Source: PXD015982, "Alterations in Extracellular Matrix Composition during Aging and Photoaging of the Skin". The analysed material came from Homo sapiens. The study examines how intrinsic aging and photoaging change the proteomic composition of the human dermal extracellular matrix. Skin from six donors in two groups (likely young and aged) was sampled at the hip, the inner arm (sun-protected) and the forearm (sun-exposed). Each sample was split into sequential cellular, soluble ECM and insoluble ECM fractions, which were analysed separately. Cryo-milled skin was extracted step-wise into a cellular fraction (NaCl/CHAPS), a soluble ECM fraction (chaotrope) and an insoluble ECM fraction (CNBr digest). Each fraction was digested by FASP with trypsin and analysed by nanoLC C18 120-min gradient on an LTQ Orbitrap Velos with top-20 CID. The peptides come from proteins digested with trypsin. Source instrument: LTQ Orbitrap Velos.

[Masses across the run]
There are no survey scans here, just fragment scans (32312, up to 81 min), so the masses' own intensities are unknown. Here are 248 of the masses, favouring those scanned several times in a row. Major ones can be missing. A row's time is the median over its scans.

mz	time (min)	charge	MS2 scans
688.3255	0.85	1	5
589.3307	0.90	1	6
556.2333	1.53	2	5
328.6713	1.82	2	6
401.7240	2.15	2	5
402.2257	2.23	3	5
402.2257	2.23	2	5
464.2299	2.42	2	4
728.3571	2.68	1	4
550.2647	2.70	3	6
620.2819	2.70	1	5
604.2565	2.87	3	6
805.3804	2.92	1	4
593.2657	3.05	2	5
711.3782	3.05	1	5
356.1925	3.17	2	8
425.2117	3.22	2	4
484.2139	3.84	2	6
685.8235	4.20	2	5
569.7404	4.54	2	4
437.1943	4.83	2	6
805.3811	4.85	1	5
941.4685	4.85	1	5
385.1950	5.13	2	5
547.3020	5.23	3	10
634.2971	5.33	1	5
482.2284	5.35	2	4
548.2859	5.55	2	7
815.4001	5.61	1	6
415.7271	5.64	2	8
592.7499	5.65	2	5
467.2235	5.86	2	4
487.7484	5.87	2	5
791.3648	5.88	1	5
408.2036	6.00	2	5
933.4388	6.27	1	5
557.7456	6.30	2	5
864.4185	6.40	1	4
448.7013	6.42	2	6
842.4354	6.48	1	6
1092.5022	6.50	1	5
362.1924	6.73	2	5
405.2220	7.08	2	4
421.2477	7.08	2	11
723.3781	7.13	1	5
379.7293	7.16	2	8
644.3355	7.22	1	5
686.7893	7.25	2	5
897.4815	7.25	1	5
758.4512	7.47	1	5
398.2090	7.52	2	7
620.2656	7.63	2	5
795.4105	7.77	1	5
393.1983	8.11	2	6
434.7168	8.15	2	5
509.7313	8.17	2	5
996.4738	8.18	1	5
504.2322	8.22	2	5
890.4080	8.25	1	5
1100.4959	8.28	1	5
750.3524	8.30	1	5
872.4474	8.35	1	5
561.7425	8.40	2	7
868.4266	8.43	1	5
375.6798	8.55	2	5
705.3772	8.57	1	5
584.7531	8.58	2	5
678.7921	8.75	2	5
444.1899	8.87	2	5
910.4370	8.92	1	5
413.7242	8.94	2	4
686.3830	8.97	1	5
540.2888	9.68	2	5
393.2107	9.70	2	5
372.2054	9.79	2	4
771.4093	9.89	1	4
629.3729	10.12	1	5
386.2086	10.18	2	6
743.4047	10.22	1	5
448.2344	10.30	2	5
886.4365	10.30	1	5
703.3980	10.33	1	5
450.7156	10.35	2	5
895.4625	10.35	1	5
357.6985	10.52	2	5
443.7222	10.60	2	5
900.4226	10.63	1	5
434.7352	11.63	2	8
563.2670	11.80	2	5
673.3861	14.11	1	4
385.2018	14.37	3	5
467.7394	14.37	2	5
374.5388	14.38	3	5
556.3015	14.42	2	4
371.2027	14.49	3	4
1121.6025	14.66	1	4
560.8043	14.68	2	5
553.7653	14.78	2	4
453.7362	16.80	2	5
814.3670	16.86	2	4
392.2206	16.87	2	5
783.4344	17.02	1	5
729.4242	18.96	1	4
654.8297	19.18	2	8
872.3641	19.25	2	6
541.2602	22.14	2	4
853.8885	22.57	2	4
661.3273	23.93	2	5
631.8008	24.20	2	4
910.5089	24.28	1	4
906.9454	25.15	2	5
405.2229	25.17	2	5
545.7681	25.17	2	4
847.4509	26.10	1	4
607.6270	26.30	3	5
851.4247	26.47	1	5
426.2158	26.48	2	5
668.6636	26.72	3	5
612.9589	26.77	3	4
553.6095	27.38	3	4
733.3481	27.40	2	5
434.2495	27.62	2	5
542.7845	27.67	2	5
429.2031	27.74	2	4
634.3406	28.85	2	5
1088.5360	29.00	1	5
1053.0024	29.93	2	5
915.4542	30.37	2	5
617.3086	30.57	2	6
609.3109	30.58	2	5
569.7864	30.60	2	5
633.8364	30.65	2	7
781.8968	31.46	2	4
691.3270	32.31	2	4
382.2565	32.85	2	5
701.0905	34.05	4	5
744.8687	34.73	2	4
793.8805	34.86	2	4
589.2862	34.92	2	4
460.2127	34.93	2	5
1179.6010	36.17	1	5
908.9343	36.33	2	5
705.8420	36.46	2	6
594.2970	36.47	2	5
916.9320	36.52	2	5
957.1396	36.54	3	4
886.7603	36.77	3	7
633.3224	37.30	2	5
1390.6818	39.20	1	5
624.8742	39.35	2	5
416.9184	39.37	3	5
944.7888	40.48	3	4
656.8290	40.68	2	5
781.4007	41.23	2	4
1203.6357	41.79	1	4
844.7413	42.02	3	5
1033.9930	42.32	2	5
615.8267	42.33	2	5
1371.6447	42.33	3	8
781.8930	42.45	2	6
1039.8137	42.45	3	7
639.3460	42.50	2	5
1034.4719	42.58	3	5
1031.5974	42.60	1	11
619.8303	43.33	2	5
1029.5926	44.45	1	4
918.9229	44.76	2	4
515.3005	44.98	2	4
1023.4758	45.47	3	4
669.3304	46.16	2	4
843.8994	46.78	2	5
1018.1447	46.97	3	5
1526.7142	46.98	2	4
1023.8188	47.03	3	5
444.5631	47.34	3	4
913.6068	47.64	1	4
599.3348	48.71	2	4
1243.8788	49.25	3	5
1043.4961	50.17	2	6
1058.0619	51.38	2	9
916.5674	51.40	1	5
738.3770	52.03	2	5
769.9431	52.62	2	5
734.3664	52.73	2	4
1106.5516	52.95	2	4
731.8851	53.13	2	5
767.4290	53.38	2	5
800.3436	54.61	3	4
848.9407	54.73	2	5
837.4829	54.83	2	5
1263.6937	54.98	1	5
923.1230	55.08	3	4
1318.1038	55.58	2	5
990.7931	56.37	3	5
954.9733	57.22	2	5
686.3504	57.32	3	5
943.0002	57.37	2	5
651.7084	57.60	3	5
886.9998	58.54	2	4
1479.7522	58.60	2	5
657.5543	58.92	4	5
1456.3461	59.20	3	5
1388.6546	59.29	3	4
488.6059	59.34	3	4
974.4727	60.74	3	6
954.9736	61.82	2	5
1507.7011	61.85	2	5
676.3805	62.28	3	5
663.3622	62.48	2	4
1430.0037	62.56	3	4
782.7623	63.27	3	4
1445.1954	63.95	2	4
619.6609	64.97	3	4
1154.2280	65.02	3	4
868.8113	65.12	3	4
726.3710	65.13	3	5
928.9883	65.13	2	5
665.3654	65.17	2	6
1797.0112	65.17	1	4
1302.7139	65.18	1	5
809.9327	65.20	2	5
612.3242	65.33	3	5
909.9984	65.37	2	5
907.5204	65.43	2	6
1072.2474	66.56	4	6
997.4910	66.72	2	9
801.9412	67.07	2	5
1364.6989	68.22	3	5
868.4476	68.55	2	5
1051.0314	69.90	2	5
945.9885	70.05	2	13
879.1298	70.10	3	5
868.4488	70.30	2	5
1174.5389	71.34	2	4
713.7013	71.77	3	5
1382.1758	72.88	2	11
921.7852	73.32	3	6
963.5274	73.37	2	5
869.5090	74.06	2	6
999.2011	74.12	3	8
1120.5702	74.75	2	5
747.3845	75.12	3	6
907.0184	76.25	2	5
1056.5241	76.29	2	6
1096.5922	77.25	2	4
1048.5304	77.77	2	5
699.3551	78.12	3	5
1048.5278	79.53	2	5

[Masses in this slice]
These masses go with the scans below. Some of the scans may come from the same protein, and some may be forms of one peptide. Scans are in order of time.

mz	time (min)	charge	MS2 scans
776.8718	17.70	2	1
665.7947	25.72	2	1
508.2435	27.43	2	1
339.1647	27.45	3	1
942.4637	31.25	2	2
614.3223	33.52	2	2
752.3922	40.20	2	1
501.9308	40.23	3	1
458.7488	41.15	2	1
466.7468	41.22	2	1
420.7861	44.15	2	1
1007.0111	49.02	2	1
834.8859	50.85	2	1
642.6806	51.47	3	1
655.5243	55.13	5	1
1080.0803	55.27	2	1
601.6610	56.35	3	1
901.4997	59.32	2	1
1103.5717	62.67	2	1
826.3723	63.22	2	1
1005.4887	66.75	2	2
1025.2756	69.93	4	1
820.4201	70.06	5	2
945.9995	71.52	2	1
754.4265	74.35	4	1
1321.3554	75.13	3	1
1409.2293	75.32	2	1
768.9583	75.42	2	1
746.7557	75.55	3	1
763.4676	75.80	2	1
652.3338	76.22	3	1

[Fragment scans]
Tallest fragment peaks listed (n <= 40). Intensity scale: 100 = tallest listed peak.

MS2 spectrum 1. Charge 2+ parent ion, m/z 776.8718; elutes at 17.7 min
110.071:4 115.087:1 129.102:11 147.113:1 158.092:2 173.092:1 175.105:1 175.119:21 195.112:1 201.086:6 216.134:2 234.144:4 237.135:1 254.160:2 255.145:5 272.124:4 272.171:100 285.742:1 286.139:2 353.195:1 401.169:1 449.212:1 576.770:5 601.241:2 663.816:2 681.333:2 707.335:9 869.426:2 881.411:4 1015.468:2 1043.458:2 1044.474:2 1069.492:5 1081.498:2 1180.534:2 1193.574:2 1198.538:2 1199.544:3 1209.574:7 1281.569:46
Match: AEAEAEAGSPRPDPR
Assignment confidence: secure
Alternatives: n/a
Assigned peaks: y2 (272.171); b13 (1281.569); y1 (175.119); b2 (201.086); y2-NH3 (255.145); b11 (1069.492); b3 (272.124); y2-H2O (254.160); b6 (601.241); y1-NH3 (158.092); a2 (173.092); b4 (401.169)

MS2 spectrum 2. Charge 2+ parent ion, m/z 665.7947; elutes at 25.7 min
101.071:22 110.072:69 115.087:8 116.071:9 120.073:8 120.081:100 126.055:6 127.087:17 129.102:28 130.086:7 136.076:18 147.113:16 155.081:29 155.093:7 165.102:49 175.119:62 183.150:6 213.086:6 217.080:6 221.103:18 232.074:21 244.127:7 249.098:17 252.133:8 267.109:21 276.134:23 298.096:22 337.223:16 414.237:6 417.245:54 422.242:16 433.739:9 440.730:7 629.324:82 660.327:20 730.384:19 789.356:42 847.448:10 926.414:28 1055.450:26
Match: FQEHC(+57.02)PDLER
Assignment confidence: secure
Alternatives: n/a
Assigned peaks: imm F (120.081); y5 (629.324); imm H (110.072); y1 (175.119); y3 (417.245); y6 (789.356); y7 (926.414); y8 (1055.450); b2 (276.134); internal HC(+57.02) (298.096); imm Q (101.071); internal EH (267.109); internal EH-H2O (249.098); internal PD (213.086)

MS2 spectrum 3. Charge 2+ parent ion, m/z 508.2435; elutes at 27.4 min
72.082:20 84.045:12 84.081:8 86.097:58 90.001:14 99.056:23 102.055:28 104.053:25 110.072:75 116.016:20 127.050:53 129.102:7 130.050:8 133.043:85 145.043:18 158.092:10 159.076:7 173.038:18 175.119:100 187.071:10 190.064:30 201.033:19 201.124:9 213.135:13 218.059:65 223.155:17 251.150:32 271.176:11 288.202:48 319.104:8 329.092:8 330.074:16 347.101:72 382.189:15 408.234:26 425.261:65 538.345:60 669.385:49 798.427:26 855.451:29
Match: C(+57.02)GEMLHIR
Assignment confidence: secure
Alternatives: n/a
Assigned peaks: y1 (175.119); a1 (133.043); imm H (110.072); b3 (347.101); y3 (425.261); b2 (218.059); y4 (538.345); imm L/I (86.097); y5 (669.385); y2 (288.202); internal LH (251.150); a2 (190.064); y7 (855.451); imm E (102.055); y6 (798.427); y3-NH3 (408.234); imm M (104.053); internal LH-CO (223.155); internal MLH (382.189); imm E-H2O (84.045); y2-NH3 (271.176); y1-NH3 (158.092); internal GE (187.071); a3 (319.104); b3-H2O (329.092); internal GE-CO (159.076)

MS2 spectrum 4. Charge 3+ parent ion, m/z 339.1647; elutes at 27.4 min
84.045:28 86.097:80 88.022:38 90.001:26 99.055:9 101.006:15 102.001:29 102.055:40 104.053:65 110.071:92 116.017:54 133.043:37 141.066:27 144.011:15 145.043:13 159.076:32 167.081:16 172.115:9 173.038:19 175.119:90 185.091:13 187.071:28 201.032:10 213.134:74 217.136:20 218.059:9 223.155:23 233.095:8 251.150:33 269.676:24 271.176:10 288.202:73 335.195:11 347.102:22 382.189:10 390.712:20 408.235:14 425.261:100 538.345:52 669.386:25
Same neutral mass as scan 3, in a different charge state and at about the same time. The peaks in common include that scan's b2, b3, y1, y2, y3, y4 and y5.
Match: C(+57.02)GEMLHIR
Assignment confidence: secure
Alternatives: n/a
Assigned peaks: y3 (425.261); imm H (110.071); y1 (175.119); imm L/I (86.097); y3 2+ (213.134); y2 (288.202); imm M (104.053); y4 (538.345); imm E (102.055); a1 (133.043); internal LH (251.150); internal GE-CO (159.076); internal GE (187.071); imm E-H2O (84.045); y5 (669.386); y4 2+ (269.676); internal LH-CO (223.155); b3 (347.102); y6-H2O 2+ (390.712); y3-NH3 (408.235); y5 2+ (335.195); y2-NH3 (271.176); internal MLH (382.189); b2 (218.059)

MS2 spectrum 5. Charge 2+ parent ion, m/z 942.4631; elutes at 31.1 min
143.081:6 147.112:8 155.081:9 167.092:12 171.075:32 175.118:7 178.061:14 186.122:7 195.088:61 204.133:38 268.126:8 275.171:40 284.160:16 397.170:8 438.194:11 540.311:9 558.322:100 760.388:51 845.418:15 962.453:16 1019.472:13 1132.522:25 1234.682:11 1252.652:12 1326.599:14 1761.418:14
Match: GHP(+15.99)GPP(+15.99)GPP(+15.99)GEQGLP(+15.99)GLAGK
Assignment confidence: outside chance
Alternatives: n/a
Assigned peaks: y6 (558.322); b2 (195.088); y16 2+ (760.388); y3 (275.171); y2 (204.133); internal P(+15.99)G (171.075); internal GLP(+15.99) (284.160); y18 2+ (845.418); b14 (1326.599); a2 (167.092); y13 (1252.652); internal P(+15.99)GPP(+15.99)G (438.194); internal GP (155.081); y1 (147.112); internal PP(+15.99)GE (397.170); internal P(+15.99)GP (268.126); y2-H2O (186.122); internal P(+15.99)G-CO (143.081)

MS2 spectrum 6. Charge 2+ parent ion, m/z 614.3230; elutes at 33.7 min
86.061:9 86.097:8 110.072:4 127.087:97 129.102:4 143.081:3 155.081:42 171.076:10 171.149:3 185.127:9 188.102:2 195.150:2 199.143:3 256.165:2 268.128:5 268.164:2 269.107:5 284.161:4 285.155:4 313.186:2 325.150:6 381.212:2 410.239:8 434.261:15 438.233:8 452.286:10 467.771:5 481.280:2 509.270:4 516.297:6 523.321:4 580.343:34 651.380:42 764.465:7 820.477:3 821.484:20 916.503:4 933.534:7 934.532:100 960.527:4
Match: unassigned

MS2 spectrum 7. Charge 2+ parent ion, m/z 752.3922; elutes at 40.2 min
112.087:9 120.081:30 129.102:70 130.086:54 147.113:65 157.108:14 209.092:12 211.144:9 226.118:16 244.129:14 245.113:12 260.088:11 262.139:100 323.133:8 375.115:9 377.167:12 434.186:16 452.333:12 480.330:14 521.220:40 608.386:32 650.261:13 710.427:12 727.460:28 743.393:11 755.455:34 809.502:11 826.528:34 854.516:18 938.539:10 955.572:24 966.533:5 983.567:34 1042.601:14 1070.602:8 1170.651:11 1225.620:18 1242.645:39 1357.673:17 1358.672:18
Match: RPIIQFVESGDDK
Assignment confidence: secure
Alternatives: n/a
Assigned peaks: y2 (262.139); y1-H2O (129.102); y1 (147.113); y1-NH3 (130.086); y5 (521.220); b11 (1242.645); b6 (755.455); a7 (826.528); b8 (983.567); b5 (608.386); imm F (120.081); a6 (727.460); a8 (955.572); b12 isotope (1358.672); b11-NH3 (1225.620); b7 (854.516); b12 (1357.673); y4 (434.186); y2-H2O (244.129); b4 (480.330); a9 (1042.601); y6 (650.261); y2-NH3 (245.113); a4 (452.333); y3 (377.167); internal SGD (260.088); precursor-H2O 2+ (743.393); internal SGDD (375.115); imm R-NH3 (112.087); internal PI (211.144); b9 (1070.602); b8-NH3 (966.533)

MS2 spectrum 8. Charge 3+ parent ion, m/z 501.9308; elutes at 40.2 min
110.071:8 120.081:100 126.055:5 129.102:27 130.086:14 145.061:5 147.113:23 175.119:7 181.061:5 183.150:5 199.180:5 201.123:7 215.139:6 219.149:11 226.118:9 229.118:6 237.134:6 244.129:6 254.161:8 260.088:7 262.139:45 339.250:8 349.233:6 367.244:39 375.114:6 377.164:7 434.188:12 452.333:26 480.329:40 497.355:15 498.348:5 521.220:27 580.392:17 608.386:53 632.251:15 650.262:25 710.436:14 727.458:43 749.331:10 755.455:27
Same neutral mass as scan 7, in a different charge state and at about the same time. Recurring here: scan 7's b5, b6, y1, y2, y3, y4, y5 and y6.
Match: RPIIQFVESGDDK
Assignment confidence: secure
Alternatives: n/a
Assigned peaks: imm F (120.081); b5 (608.386); y2 (262.139); a6 (727.458); b4 (480.329); b3 (367.244); b6 (755.455); y1-H2O (129.102); y5 (521.220); a4 (452.333); y6 (650.262); y1 (147.113); a5 (580.392); y6-H2O (632.251); y1-NH3 (130.086); y4 (434.188); y7 (749.331); a3 (339.250); b2 (254.161); internal VE-CO (201.123); y3 (377.164); b3-H2O 2+ (175.119); internal SGD (260.088); y2-H2O (244.129); b2-NH3 (237.134); internal VE (229.118); b3-H2O (349.233); internal SGDD (375.114); internal SG (145.061)

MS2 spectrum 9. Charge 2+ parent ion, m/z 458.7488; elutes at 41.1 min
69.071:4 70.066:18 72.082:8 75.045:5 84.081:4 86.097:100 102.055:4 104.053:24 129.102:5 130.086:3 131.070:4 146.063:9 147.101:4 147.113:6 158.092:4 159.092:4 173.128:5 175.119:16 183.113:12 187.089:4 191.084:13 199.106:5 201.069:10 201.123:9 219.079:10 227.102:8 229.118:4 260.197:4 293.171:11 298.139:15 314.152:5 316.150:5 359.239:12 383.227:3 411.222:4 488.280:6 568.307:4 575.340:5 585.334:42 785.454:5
Match: MSIPEALR
Assignment confidence: secure
Alternatives: n/a
Assigned peaks: imm L/I (86.097); y5 (585.334); imm M (104.053); imm P (70.066); y1 (175.119); internal PEA (298.139); a2 (191.084); y3 (359.239); internal SI-H2O (183.113); y5 2+ (293.171); b2 (219.079); b2-H2O (201.069); internal SI (201.123); internal PE (227.102); y4 (488.280); y7 (785.454); internal SI-CO (173.128); b3-H2O (314.152); internal PE-CO (199.106); y5-NH3 (568.307); internal IPEA (411.222); y1-NH3 (158.092); imm E (102.055)

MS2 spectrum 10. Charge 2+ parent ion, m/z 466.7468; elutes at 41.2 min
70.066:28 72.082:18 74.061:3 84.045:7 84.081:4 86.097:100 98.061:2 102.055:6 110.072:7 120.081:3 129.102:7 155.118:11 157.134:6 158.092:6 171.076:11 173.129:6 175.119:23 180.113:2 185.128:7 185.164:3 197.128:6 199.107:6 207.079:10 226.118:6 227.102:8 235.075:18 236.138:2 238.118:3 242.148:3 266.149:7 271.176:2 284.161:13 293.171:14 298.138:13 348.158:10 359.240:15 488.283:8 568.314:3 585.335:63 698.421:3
Against scan 9, this peptide measures about 16.00 Da heavier. Shared peaks include scan 9's y1, y3, y4, y5 and y5 2+. Shifted by that mass: that scan's b2 to 235.075.
Match: M(+15.99)SIPEALR
Assignment confidence: secure
Alternatives: n/a
Assigned peaks: imm L/I (86.097); y5 (585.335); imm P (70.066); y1 (175.119); b2 (235.075); y3 (359.240); y5 2+ (293.171); internal PEA (298.138); b3-CH4SO (284.161); b2-CH4SO (171.076); b3 (348.158); a2 (207.079); y4 (488.283); internal PE (227.102); imm E-H2O (84.045); internal AL (185.128); imm E (102.055); internal PE-CO (199.107); internal AL-CO (157.134); y1-NH3 (158.092); y5-NH3 (568.314); y6 (698.421); y2-NH3 (271.176)

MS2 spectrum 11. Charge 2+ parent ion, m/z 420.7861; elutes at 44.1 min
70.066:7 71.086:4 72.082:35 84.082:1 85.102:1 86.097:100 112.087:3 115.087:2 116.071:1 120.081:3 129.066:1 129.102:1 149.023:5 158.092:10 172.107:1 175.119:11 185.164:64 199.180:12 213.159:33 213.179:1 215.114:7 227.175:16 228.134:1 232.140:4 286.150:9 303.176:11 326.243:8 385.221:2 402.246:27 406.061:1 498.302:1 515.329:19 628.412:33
Match: VIILVAGR
Assignment confidence: secure
Alternatives: n/a
Assigned peaks: imm L/I (86.097); a2 (185.164); imm V (72.082); y6 (628.412); b2 (213.159); y4 (402.246); y5 (515.329); internal II (227.175); internal II-CO (199.180); y1 (175.119); y3 (303.176); y1-NH3 (158.092); y3-NH3 (286.150); b3 (326.243); y2-NH3 (215.114); y2 (232.140); imm R-NH3 (112.087); y4-NH3 (385.221); y5-NH3 (498.302); internal VAG (228.134); internal AG (129.066)

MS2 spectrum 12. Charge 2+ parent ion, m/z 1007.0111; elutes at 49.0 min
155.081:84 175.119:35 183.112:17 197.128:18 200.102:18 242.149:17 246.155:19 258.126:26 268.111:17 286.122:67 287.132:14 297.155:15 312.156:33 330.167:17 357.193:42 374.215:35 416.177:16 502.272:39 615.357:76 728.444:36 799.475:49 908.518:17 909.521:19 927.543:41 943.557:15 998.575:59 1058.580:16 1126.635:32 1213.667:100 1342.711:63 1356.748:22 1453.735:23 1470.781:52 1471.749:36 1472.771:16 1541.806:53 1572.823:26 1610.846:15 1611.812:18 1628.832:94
Match: GPMVSAQESQAQAILQQAR
Assignment confidence: secure
Alternatives: n/a
Assigned peaks: y11 (1213.667); y15 (1628.832); b2 (155.081); y5 (615.357); b3 (286.122); y12 (1342.711); y9 (998.575); y14 (1541.806); y13 (1470.781); y7 (799.475); y3-NH3 (357.193); y8 (927.543); y4 (502.272); y6 (728.444); y3 (374.215); y1 (175.119); y10 (1126.635); a3 (258.126); y13-NH3 (1453.735); y2 (246.155); y15-NH3 (1611.812); internal AQ (200.102); b3-H2O (268.111); internal LQ (242.149); internal SAQE (416.177); y15-H2O (1610.846); internal SAQ (287.132)

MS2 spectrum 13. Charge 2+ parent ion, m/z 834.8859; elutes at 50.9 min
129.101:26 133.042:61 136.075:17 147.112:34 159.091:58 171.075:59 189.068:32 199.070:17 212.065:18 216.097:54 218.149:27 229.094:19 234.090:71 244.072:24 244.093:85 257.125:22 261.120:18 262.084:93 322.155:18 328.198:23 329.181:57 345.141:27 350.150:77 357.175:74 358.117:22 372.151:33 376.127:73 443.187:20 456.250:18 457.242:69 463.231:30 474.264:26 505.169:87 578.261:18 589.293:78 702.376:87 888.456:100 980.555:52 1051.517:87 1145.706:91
Match: C(+57.02)TNELYWLDQQAK
Assignment confidence: secure
Alternatives: n/a
Assigned peaks: y7 (888.456); b2 (262.084); b4 (505.169); y8 (1051.517); y6 (702.376); internal NE (244.093); y5 (589.293); internal YW (350.150); internal NEL (357.175); b3 (376.127); a2 (234.090); y4-NH3 (457.242); a1 (133.042); imm W (159.091); y3-NH3 (329.181); internal TN (216.097); y1 (147.112); internal DQQ (372.151); internal LYW (463.231); y2 (218.149); internal TNE (345.141); y4 (474.264); y1-H2O (129.101); b2-H2O (244.072); y3-H2O (328.198); b3-H2O (358.117); internal QQ (257.125); internal DQQA (443.187); internal YWLD (578.261); internal YW-CO (322.155); imm Y (136.075)

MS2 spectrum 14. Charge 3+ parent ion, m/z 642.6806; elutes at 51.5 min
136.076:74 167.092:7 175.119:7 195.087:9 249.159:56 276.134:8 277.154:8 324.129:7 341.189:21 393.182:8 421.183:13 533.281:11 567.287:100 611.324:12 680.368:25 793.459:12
Match: YLEGTGSVAGVVLLPEGHK
Assignment confidence: probable
Alternatives: n/a
Assigned peaks: y5 (567.287); imm Y (136.076); a2 (249.159); y6 (680.368); y3 (341.189); internal PEGH (421.183); y7 (793.459); internal GH (195.087); b2 (277.154); internal GH-CO (167.092); internal EGH (324.129)

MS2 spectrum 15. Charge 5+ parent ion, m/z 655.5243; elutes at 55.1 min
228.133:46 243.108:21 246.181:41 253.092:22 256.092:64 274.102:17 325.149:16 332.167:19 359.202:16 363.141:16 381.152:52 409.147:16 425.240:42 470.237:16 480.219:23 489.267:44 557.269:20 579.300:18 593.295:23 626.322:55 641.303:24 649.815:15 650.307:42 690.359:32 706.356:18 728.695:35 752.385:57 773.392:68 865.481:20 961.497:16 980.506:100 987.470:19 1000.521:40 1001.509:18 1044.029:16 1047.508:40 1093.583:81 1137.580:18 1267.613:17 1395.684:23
Match: LNNQSFGTDLPLVDHQVEEHNIFHNEVK
Assignment confidence: probable
Alternatives: n/a
Assigned peaks: y6 (773.392); internal GTD-H2O (256.092); y5 (626.322); internal DHQ (381.152); b2 (228.133); y4 (489.267); internal PLVD (425.240); y2 (246.181); y8 (1000.521); y18 3+ (728.695); internal PLVDHQ (690.359); y11 (1395.684); internal VDHQ (480.219); b5 (557.269); y16 2+ (987.470); y9 (1137.580); internal GTD (274.102); b3-NH3 (325.149); b4 (470.237); y17 2+ (1044.029)
Probably mixed in: M(+15.99)ALDIEIATYR, charge 2, m/z 656.33; its peaks: b3 (332.167); y7 (865.481); y8 (980.506); y9 (1093.583)

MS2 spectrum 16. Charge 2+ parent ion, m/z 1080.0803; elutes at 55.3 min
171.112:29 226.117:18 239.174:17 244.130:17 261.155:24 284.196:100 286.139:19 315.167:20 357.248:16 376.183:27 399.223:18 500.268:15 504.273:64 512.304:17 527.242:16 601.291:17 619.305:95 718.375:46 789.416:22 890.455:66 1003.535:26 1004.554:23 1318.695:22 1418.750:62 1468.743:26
Match: LGLLDTQTSQVLTAVDKDNK
Assignment confidence: secure
Alternatives: n/a
Assigned peaks: b3 (284.196); y5 (619.305); y8 (890.455); y4 (504.273); y13 (1418.750); y6 (718.375); b2 (171.112); y3 (376.183); y9 (1003.535); y2 (261.155); y7 (789.416); internal SQV (315.167); internal AVD (286.139); internal GLLD (399.223); y5-H2O (601.291); y2-NH3 (244.130); b5 (512.304)

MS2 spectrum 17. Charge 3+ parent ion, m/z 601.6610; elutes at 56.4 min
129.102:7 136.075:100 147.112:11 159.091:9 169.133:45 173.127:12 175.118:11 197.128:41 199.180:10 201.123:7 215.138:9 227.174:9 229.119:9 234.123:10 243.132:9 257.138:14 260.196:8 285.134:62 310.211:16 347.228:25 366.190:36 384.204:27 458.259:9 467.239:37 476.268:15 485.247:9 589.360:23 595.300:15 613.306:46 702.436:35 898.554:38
Match: HFVTQYEPVLIESLK
Assignment confidence: secure
Alternatives: n/a
Assigned peaks: imm Y (136.075); b2 (285.134); b5 (613.306); internal PV-CO (169.133); internal PV (197.128); y8 (898.554); b4-H2O (467.239); b3-H2O (366.190); y6 (702.436); b3 (384.204); y3 (347.228); y5 (589.360); internal PVL (310.211); y4 (476.268); b5-H2O (595.300); a2 (257.138); internal VT-CO (173.127); y1 (147.112); b4-H2O 2+ (234.123); internal LI-CO (199.180); b4 (485.247); b4 2+ (243.132); internal LI (227.174); y4-H2O (458.259); y2 (260.196); y1-H2O (129.102); internal VT (201.123)

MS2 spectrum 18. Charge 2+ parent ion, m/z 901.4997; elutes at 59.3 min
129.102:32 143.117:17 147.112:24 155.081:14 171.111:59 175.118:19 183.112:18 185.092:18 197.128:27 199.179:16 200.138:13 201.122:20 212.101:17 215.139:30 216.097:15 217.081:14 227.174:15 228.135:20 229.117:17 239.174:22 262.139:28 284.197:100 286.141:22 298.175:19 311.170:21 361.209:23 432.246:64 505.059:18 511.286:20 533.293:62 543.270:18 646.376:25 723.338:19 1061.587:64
Against scan 16, this peptide measures about 357.16 Da lighter. The peaks in common include scan 16's b2 and b3. Shifted by that mass: scan 16's y4 to 147.112 (y1 here), y5 to 262.139 (y2 here), y6 to 361.209 (y3 here), y7 to 432.246 (y4 here), y8 to 533.293 (y5 here).
Match: LGLLDTQTSQVLTAVDK
Assignment confidence: secure
Alternatives: n/a
Assigned peaks: b3 (284.197); y4 (432.246); y10 (1061.587); y5 (533.293); b2 (171.111); y1-H2O (129.102); internal LT (215.139); y2 (262.139); internal LT-H2O (197.128); y6 (646.376); y1 (147.112); y3 (361.209); internal AVD (286.141); internal LD-CO (201.122); internal QV (228.135); a2 (143.117); internal LD (229.117); internal LL-CO (199.179); internal LL (227.174); internal SQ (216.097); internal DT (217.081); internal QV-CO (200.138)

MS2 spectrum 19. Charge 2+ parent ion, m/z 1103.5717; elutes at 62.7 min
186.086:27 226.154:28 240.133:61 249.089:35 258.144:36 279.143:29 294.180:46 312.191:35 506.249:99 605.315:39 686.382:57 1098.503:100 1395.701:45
Match: GQKPTLWALLNSEYVTEEK
Assignment confidence: probable
Alternatives: n/a
Assigned peaks: y9 (1098.503); y4 (506.249); internal PTL-H2O (294.180); y12 (1395.701); y5 (605.315); y2-H2O (258.144); internal PTL (312.191); internal KP (226.154); b2 (186.086)

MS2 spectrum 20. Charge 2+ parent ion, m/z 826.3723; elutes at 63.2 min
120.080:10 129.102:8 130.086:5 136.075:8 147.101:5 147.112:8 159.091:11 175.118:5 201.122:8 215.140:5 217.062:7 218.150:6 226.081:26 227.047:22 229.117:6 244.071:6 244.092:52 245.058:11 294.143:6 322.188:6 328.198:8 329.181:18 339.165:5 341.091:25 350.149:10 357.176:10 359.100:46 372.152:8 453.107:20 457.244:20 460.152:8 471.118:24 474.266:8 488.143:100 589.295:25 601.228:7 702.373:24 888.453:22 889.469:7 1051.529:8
Relative to scan 13, this peptide measures about 17.03 Da lighter. Recurring here: scan 13's y1, y2, y4, y5, y6, y7 and y8. Moved by the same mass: scan 13's b2 to 245.058, b3 to 359.100, b4 to 488.143.
Match: C(+39.99)TNELYWLDQQAK
Assignment confidence: favoured
Alternatives: n/a
Assigned peaks: b4 (488.143); internal NE (244.092); b3 (359.100); internal NE-H2O (226.081); b3-H2O (341.091); y5 (589.295); b4-NH3 (471.118); y6 (702.373); b2-H2O (227.047); y7 (888.453); y4-NH3 (457.244); y3-NH3 (329.181); imm W (159.091); b2 (245.058); internal YW (350.149); internal NEL (357.176); internal DQQ (372.152); y1-H2O (129.102); y4 (474.266); imm Y (136.075); a4 (460.152); y8 (1051.529); y1 (147.112); y3-H2O (328.198); y2-NH3 (201.122); b5 (601.228); a2 (217.062); y2 (218.150); internal LD (229.117); internal NEL-H2O (339.165); y1-NH3 (130.086)

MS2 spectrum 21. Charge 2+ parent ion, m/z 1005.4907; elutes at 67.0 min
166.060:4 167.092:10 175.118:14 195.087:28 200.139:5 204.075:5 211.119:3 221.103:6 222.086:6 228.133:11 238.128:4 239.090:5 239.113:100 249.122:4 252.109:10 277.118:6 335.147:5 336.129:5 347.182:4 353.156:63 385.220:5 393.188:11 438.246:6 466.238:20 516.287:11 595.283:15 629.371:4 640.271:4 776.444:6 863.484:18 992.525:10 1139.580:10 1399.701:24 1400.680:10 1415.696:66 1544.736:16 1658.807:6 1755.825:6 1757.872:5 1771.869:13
Match: THNLEP(+15.99)YFESFINNLR
Assignment confidence: favoured
Alternatives: n/a
Assigned peaks: b2 (239.113); y11 (1415.696); b3 (353.156); b4 (466.238); y7 (863.484); y12 (1544.736); b5 (595.283); y1 (175.118); y14 (1771.869); internal NL (228.133); y4 (516.287); y8 (992.525); y9 (1139.580); internal HN (252.109); a4 (438.246); b2-H2O (221.103); y6 (776.444); internal P(+15.99)Y (277.118); b3-NH3 (336.129); y3-NH3 (385.220); b3-H2O (335.147); internal NL-CO (200.139); y5 (629.371); internal P(+15.99)Y-CO (249.122); a2 (211.119)

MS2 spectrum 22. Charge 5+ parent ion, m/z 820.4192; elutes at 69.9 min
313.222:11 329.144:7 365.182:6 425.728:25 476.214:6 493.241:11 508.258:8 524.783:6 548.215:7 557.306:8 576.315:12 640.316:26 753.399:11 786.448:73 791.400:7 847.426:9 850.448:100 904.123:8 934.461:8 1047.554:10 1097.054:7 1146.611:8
Match: AGLVSPELHEQLLVAEQAVTGHHDPFSGSQIPLFQAM(+15.99)K
Assignment confidence: uncertain
Alternatives: n/a
Assigned peaks: y7 (850.448); y7-CH4SO (786.448); y5 (640.316); y7 2+ (425.728); y5-CH4SO (576.315); y4 (493.241); y6 (753.399); b10-H2O 2+ (508.258); internal PLFQA (557.306); internal AEQ (329.144); y4-NH3 (476.214); y3 (365.182)

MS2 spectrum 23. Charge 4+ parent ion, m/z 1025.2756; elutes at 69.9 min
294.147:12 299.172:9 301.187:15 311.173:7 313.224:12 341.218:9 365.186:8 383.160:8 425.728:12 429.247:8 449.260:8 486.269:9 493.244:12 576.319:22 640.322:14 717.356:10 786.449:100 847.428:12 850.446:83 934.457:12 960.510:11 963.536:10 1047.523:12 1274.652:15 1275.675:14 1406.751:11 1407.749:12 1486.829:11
Match: AGLVSPELHEQLLVAEQAVTGHHDPFSGSQIPLFQAM(+15.99)K
Assignment confidence: uncertain
Alternatives: n/a
Assigned peaks: y7-CH4SO (786.449); y7 (850.446); y3-CH4SO (301.187); y2 (294.147); a4 (313.224); y4 (493.244); y7 2+ (425.728); b14 (1486.829); y8 (963.536); b4 (341.218); internal PLFQ (486.269); internal QAV (299.172); y3 (365.186); y4-CH4SO (429.247)

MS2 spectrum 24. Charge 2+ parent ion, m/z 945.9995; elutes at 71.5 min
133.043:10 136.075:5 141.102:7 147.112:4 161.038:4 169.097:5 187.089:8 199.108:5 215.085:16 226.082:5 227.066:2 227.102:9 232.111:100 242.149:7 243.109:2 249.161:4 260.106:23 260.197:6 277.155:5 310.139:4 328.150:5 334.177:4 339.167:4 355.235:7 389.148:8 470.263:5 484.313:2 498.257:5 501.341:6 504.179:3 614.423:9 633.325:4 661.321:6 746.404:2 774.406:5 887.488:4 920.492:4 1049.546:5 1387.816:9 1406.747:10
Match: C(+57.02)VEDPETGLYLLQIIK
Assignment confidence: probable
Alternatives: n/a
Assigned peaks: a2 (232.111); b2 (260.106); a1 (133.043); internal PE (227.102); y5 (614.423); y12 (1387.816); b3 (389.148); internal LLQ (355.235); internal LQ (242.149); internal PETGLY (661.321); y4 (501.341); y2 (260.197); internal PET (328.150); imm Y (136.075); internal PETGL (498.257); internal LY (277.155); internal PE-CO (199.108); internal GLY (334.177); internal PET-H2O (310.139); y1 (147.112); internal LY-CO (249.161); b4 (504.179); y4-NH3 (484.313)

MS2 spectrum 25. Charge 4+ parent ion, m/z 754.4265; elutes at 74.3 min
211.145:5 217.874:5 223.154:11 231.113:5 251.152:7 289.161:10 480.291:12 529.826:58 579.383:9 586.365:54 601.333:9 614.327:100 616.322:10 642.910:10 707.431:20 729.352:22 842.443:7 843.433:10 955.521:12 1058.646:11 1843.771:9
Match: HILRPGTALVLLEAQAATGFIIDPVENR
Assignment confidence: probable
Alternatives: n/a
Assigned peaks: y5 (614.327); b10 2+ (529.826); b11 2+ (586.365); y6 (729.352); b13 2+ (707.431); b9 2+ (480.291); y8 (955.521); b10 (1058.646); a2 (223.154); b12 2+ (642.910); y2 (289.161); y7 (842.443); b2 (251.152)

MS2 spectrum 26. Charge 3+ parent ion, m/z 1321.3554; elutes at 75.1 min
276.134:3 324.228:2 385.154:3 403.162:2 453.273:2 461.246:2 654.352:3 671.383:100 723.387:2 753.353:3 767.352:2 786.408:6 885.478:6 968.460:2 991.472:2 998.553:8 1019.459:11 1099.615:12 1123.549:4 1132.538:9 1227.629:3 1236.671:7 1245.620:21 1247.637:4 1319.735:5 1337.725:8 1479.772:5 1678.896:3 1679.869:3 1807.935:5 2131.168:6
Match: SFFQAATEHLLPM(+15.99)GTALPLLEAQAATHTLVDPITGQR
Assignment confidence: probable
Alternatives: n/a
Assigned peaks: y6 (671.383); b11 (1245.620); y10 (1099.615); b9 (1019.459); b10 (1132.538); y12 (1337.725); y9 (998.553); y11 (1236.671); y8 (885.478); y20 (2131.168); y7 (786.408); y17 (1807.935); y14 (1479.772); y6-NH3 (654.352); b7 (753.353); b11-H2O (1227.629); y16 (1678.896); internal FQ (276.134); internal LLP (324.228); internal PLLE (453.273); y4 (461.246); internal PM(+15.99)GT (403.162)

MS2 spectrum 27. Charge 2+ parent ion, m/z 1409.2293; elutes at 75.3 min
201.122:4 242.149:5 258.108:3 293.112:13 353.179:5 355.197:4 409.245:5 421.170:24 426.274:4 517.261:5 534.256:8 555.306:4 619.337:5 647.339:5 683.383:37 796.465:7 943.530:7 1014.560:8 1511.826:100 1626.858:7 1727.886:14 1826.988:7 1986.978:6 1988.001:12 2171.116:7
Match: YEQLLALC(+57.02)VTDPETGLAFLPLSGGPR
Assignment confidence: secure
Alternatives: n/a
Assigned peaks: y15 (1511.826); y7 (683.383); b3 (421.170); y17 (1727.886); b2 (293.112); b4 (534.256); y10 (1014.560); y21 (2171.116); y16 (1626.858); y18 (1826.988); y9 (943.530); y8 (796.465); y19 (1986.978); b5 (647.339); internal QL (242.149); internal PLSG (355.197); internal QLLA (426.274); internal VT (201.122); internal EQ (258.108)

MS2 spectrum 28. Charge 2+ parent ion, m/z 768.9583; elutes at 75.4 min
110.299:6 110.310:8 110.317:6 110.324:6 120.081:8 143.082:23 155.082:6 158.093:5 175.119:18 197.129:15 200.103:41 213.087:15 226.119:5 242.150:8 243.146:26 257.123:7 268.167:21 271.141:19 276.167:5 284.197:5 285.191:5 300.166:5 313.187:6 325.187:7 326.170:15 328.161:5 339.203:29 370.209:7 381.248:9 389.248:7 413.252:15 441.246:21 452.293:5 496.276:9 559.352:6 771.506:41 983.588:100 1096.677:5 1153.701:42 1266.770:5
Match: AAGALGLPDLVAVLTR
Assignment confidence: secure
Alternatives: n/a
Assigned peaks: y9 (983.588); y11 (1153.701); y7 (771.506); b3 (200.103); a4 (243.146); b2 (143.082); internal GLP (268.167); b6 (441.246); b4 (271.141); y1 (175.119); a6 (413.252); internal PD (213.087); internal LPD (326.170); internal PDLVA (496.276); internal LGLP (381.248); internal GAL (242.150); y3 (389.248); internal AGAL (313.187); y5 (559.352); y2 (276.167); y12 (1266.770); y1-NH3 (158.093); internal LGL (284.197); y10 (1096.677)

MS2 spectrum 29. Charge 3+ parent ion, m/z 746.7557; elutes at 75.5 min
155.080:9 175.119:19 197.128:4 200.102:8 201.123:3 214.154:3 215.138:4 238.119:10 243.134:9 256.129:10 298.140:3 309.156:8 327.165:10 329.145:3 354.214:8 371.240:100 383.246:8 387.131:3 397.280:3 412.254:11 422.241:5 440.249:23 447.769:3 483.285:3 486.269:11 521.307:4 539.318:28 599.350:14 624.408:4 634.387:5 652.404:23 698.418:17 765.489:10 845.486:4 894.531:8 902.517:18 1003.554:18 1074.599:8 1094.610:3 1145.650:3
Match: PGTALVLLEAQAATGFVIDPVR
Assignment confidence: secure
Alternatives: n/a
Assigned peaks: y3 (371.240); b6 (539.318); b7 (652.404); b5 (440.249); y1 (175.119); y8 (902.517); y9 (1003.554); y6 (698.418); y5 (599.350); a5 (412.254); y4 (486.269); b3 (256.129); b4 (327.165); b3-H2O (238.119); b8 (765.489); internal LE (243.134); b2 (155.080); b9 (894.531); y10 (1074.599); b4-H2O (309.156); internal AQ (200.102); y3-NH3 (354.214); b5-H2O (422.241); b7-H2O (634.387); b6-H2O (521.307); internal LE-CO (215.138); a7 (624.408); y7 (845.486); internal PV (197.128); internal EAQ (329.145); internal ALVL (397.280)

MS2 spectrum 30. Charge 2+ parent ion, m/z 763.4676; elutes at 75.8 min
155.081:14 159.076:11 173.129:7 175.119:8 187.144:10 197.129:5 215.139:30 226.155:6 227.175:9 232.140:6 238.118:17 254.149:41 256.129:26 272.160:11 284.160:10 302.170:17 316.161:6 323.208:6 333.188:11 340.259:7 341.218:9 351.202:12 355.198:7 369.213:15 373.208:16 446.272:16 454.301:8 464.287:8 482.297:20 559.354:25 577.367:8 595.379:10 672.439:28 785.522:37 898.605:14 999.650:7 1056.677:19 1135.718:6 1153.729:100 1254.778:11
Match: ASITPGTILIILTGR
Assignment confidence: secure
Alternatives: n/a
Assigned peaks: y11 (1153.729); b3-H2O (254.149); y7 (785.522); internal IT (215.139); y6 (672.439); internal TPG (256.129); y5 (559.354); internal PGTIL (482.297); y10 (1056.677); internal SIT (302.170); internal TPG-H2O (238.118); y4 (446.272); b4 (373.208); internal ITPG (369.213); y8 (898.605); internal PG (155.081); b2 (159.076); b3 (272.160); y3 (333.188); y12 (1254.778); internal SIT-H2O (284.160); internal PGTILI (595.379); internal IT-CO (187.144); internal IL (227.175); y1 (175.119); y11 2+ (577.367); y9 (999.650); b4-H2O (355.198); internal ILI (340.259); y3-NH3 (316.161); y2 (232.140); y11-H2O (1135.718); internal IT-H2O (197.129)

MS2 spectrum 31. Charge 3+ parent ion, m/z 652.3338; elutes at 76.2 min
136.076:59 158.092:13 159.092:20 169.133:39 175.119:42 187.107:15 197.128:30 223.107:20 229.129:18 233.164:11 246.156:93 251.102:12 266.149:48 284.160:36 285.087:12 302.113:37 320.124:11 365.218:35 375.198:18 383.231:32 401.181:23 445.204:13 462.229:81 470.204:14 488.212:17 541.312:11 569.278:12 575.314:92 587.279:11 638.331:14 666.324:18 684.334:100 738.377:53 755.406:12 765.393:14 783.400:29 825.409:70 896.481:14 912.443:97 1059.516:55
Match: PVSVWDVLFSSYLSEAR
Assignment confidence: secure
Alternatives: n/a
Assigned peaks: b6 (684.334); y8 (912.443); y2 (246.156); y5 (575.314); y4 (462.229); y7 (825.409); imm Y (136.076); y9 (1059.516); y6 (738.377); b3-H2O (266.149); y1 (175.119); a2 (169.133); internal WD (302.113); b3 (284.160); b4-H2O (365.218); b4 (383.231); b2 (197.128); b7 (783.400); internal VWD (401.181); imm W (159.092); y4-NH3 2+ (223.107); b6-H2O (666.324); y3 (375.198); y2-NH3 (229.129); internal SVWD (488.212); internal VS (187.107); b8 (896.481); b7-H2O (765.393); y4-NH3 (445.204); y1-NH3 (158.092); internal SY (251.102); a7 (755.406)

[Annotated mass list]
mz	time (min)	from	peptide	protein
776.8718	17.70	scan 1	AEAEAEAGSPRPDPR	EPPK1
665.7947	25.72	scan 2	FQEHC(+57.02)PDLER	PPL
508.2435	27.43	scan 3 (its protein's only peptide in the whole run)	C(+57.02)GEMLHIR	AQP3 (rests on one peptide)
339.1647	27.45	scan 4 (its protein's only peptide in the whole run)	C(+57.02)GEMLHIR	AQP3 (rests on one peptide)
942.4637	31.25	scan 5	GHP(+15.99)GPP(+15.99)GPP(+15.99)GEQGLP(+15.99)GLAGK (only a guess)	COL5A1, if the peptide is right
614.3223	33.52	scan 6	unknown	-
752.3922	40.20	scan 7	RPIIQFVESGDDK	TRIM29
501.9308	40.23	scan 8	RPIIQFVESGDDK	TRIM29
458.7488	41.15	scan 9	MSIPEALR	EPPK1
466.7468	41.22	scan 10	M(+15.99)SIPEALR	EPPK1
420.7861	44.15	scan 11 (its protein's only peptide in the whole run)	VIILVAGR	APH1A (rests on one peptide)
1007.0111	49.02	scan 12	GPMVSAQESQAQAILQQAR	COL5A1
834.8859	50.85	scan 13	C(+57.02)TNELYWLDQQAK	PPL
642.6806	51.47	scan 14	YLEGTGSVAGVVLLPEGHK	EPPK1
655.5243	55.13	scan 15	LNNQSFGTDLPLVDHQVEEHNIFHNEVK	PPL
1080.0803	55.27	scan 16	LGLLDTQTSQVLTAVDKDNK	EPPK1
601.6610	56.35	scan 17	HFVTQYEPVLIESLK	PSAPL1
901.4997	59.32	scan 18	LGLLDTQTSQVLTAVDK	EPPK1
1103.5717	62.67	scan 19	GQKPTLWALLNSEYVTEEK	EPPK1
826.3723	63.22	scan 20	C(+39.99)TNELYWLDQQAK (uncertain)	PPL, if the peptide is right
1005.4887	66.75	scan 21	THNLEP(+15.99)YFESFINNLR (uncertain)	KRT1 (or a close relative), if the peptide is right
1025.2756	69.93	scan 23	AGLVSPELHEQLLVAEQAVTGHHDPFSGSQIPLFQAM(+15.99)K (uncertain)	EPPK1, if the peptide is right
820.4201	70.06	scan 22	AGLVSPELHEQLLVAEQAVTGHHDPFSGSQIPLFQAM(+15.99)K (uncertain)	EPPK1, if the peptide is right
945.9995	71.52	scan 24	C(+57.02)VEDPETGLYLLQIIK	EPPK1
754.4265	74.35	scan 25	HILRPGTALVLLEAQAATGFIIDPVENR	EPPK1
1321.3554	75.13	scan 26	SFFQAATEHLLPM(+15.99)GTALPLLEAQAATHTLVDPITGQR	EPPK1
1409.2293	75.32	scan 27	YEQLLALC(+57.02)VTDPETGLAFLPLSGGPR	EPPK1
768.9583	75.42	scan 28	AAGALGLPDLVAVLTR	EPPK1
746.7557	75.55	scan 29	PGTALVLLEAQAATGFVIDPVR	EPPK1
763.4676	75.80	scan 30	ASITPGTILIILTGR	RPL6
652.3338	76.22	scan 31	PVSVWDVLFSSYLSEAR	EPPK1

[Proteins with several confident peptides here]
- Scans 1, 9, 10, 14, 16, 18, 19, 24, 25, 26, 27, 28, 29 and 31: 13 peptides of Epiplakin (EPPK1, P58107). These scans cover residues 280-298, 300-336, 448-473, 1382-1401, 1585-1592, 1594-1621, 1746-1761, 2117-2135, 2256-2277, 2656-2672, 2681-2696 and 4637-4651 of its 5088 residues. Scans 22 and 23 may belong here too.
- Scans 2, 13 and 15: 3 peptides of Periplakin (PPL, O60437). These scans cover residues 149-176, 222-234 and 690-699 of its 1756 residues. Scan 20 may belong here too.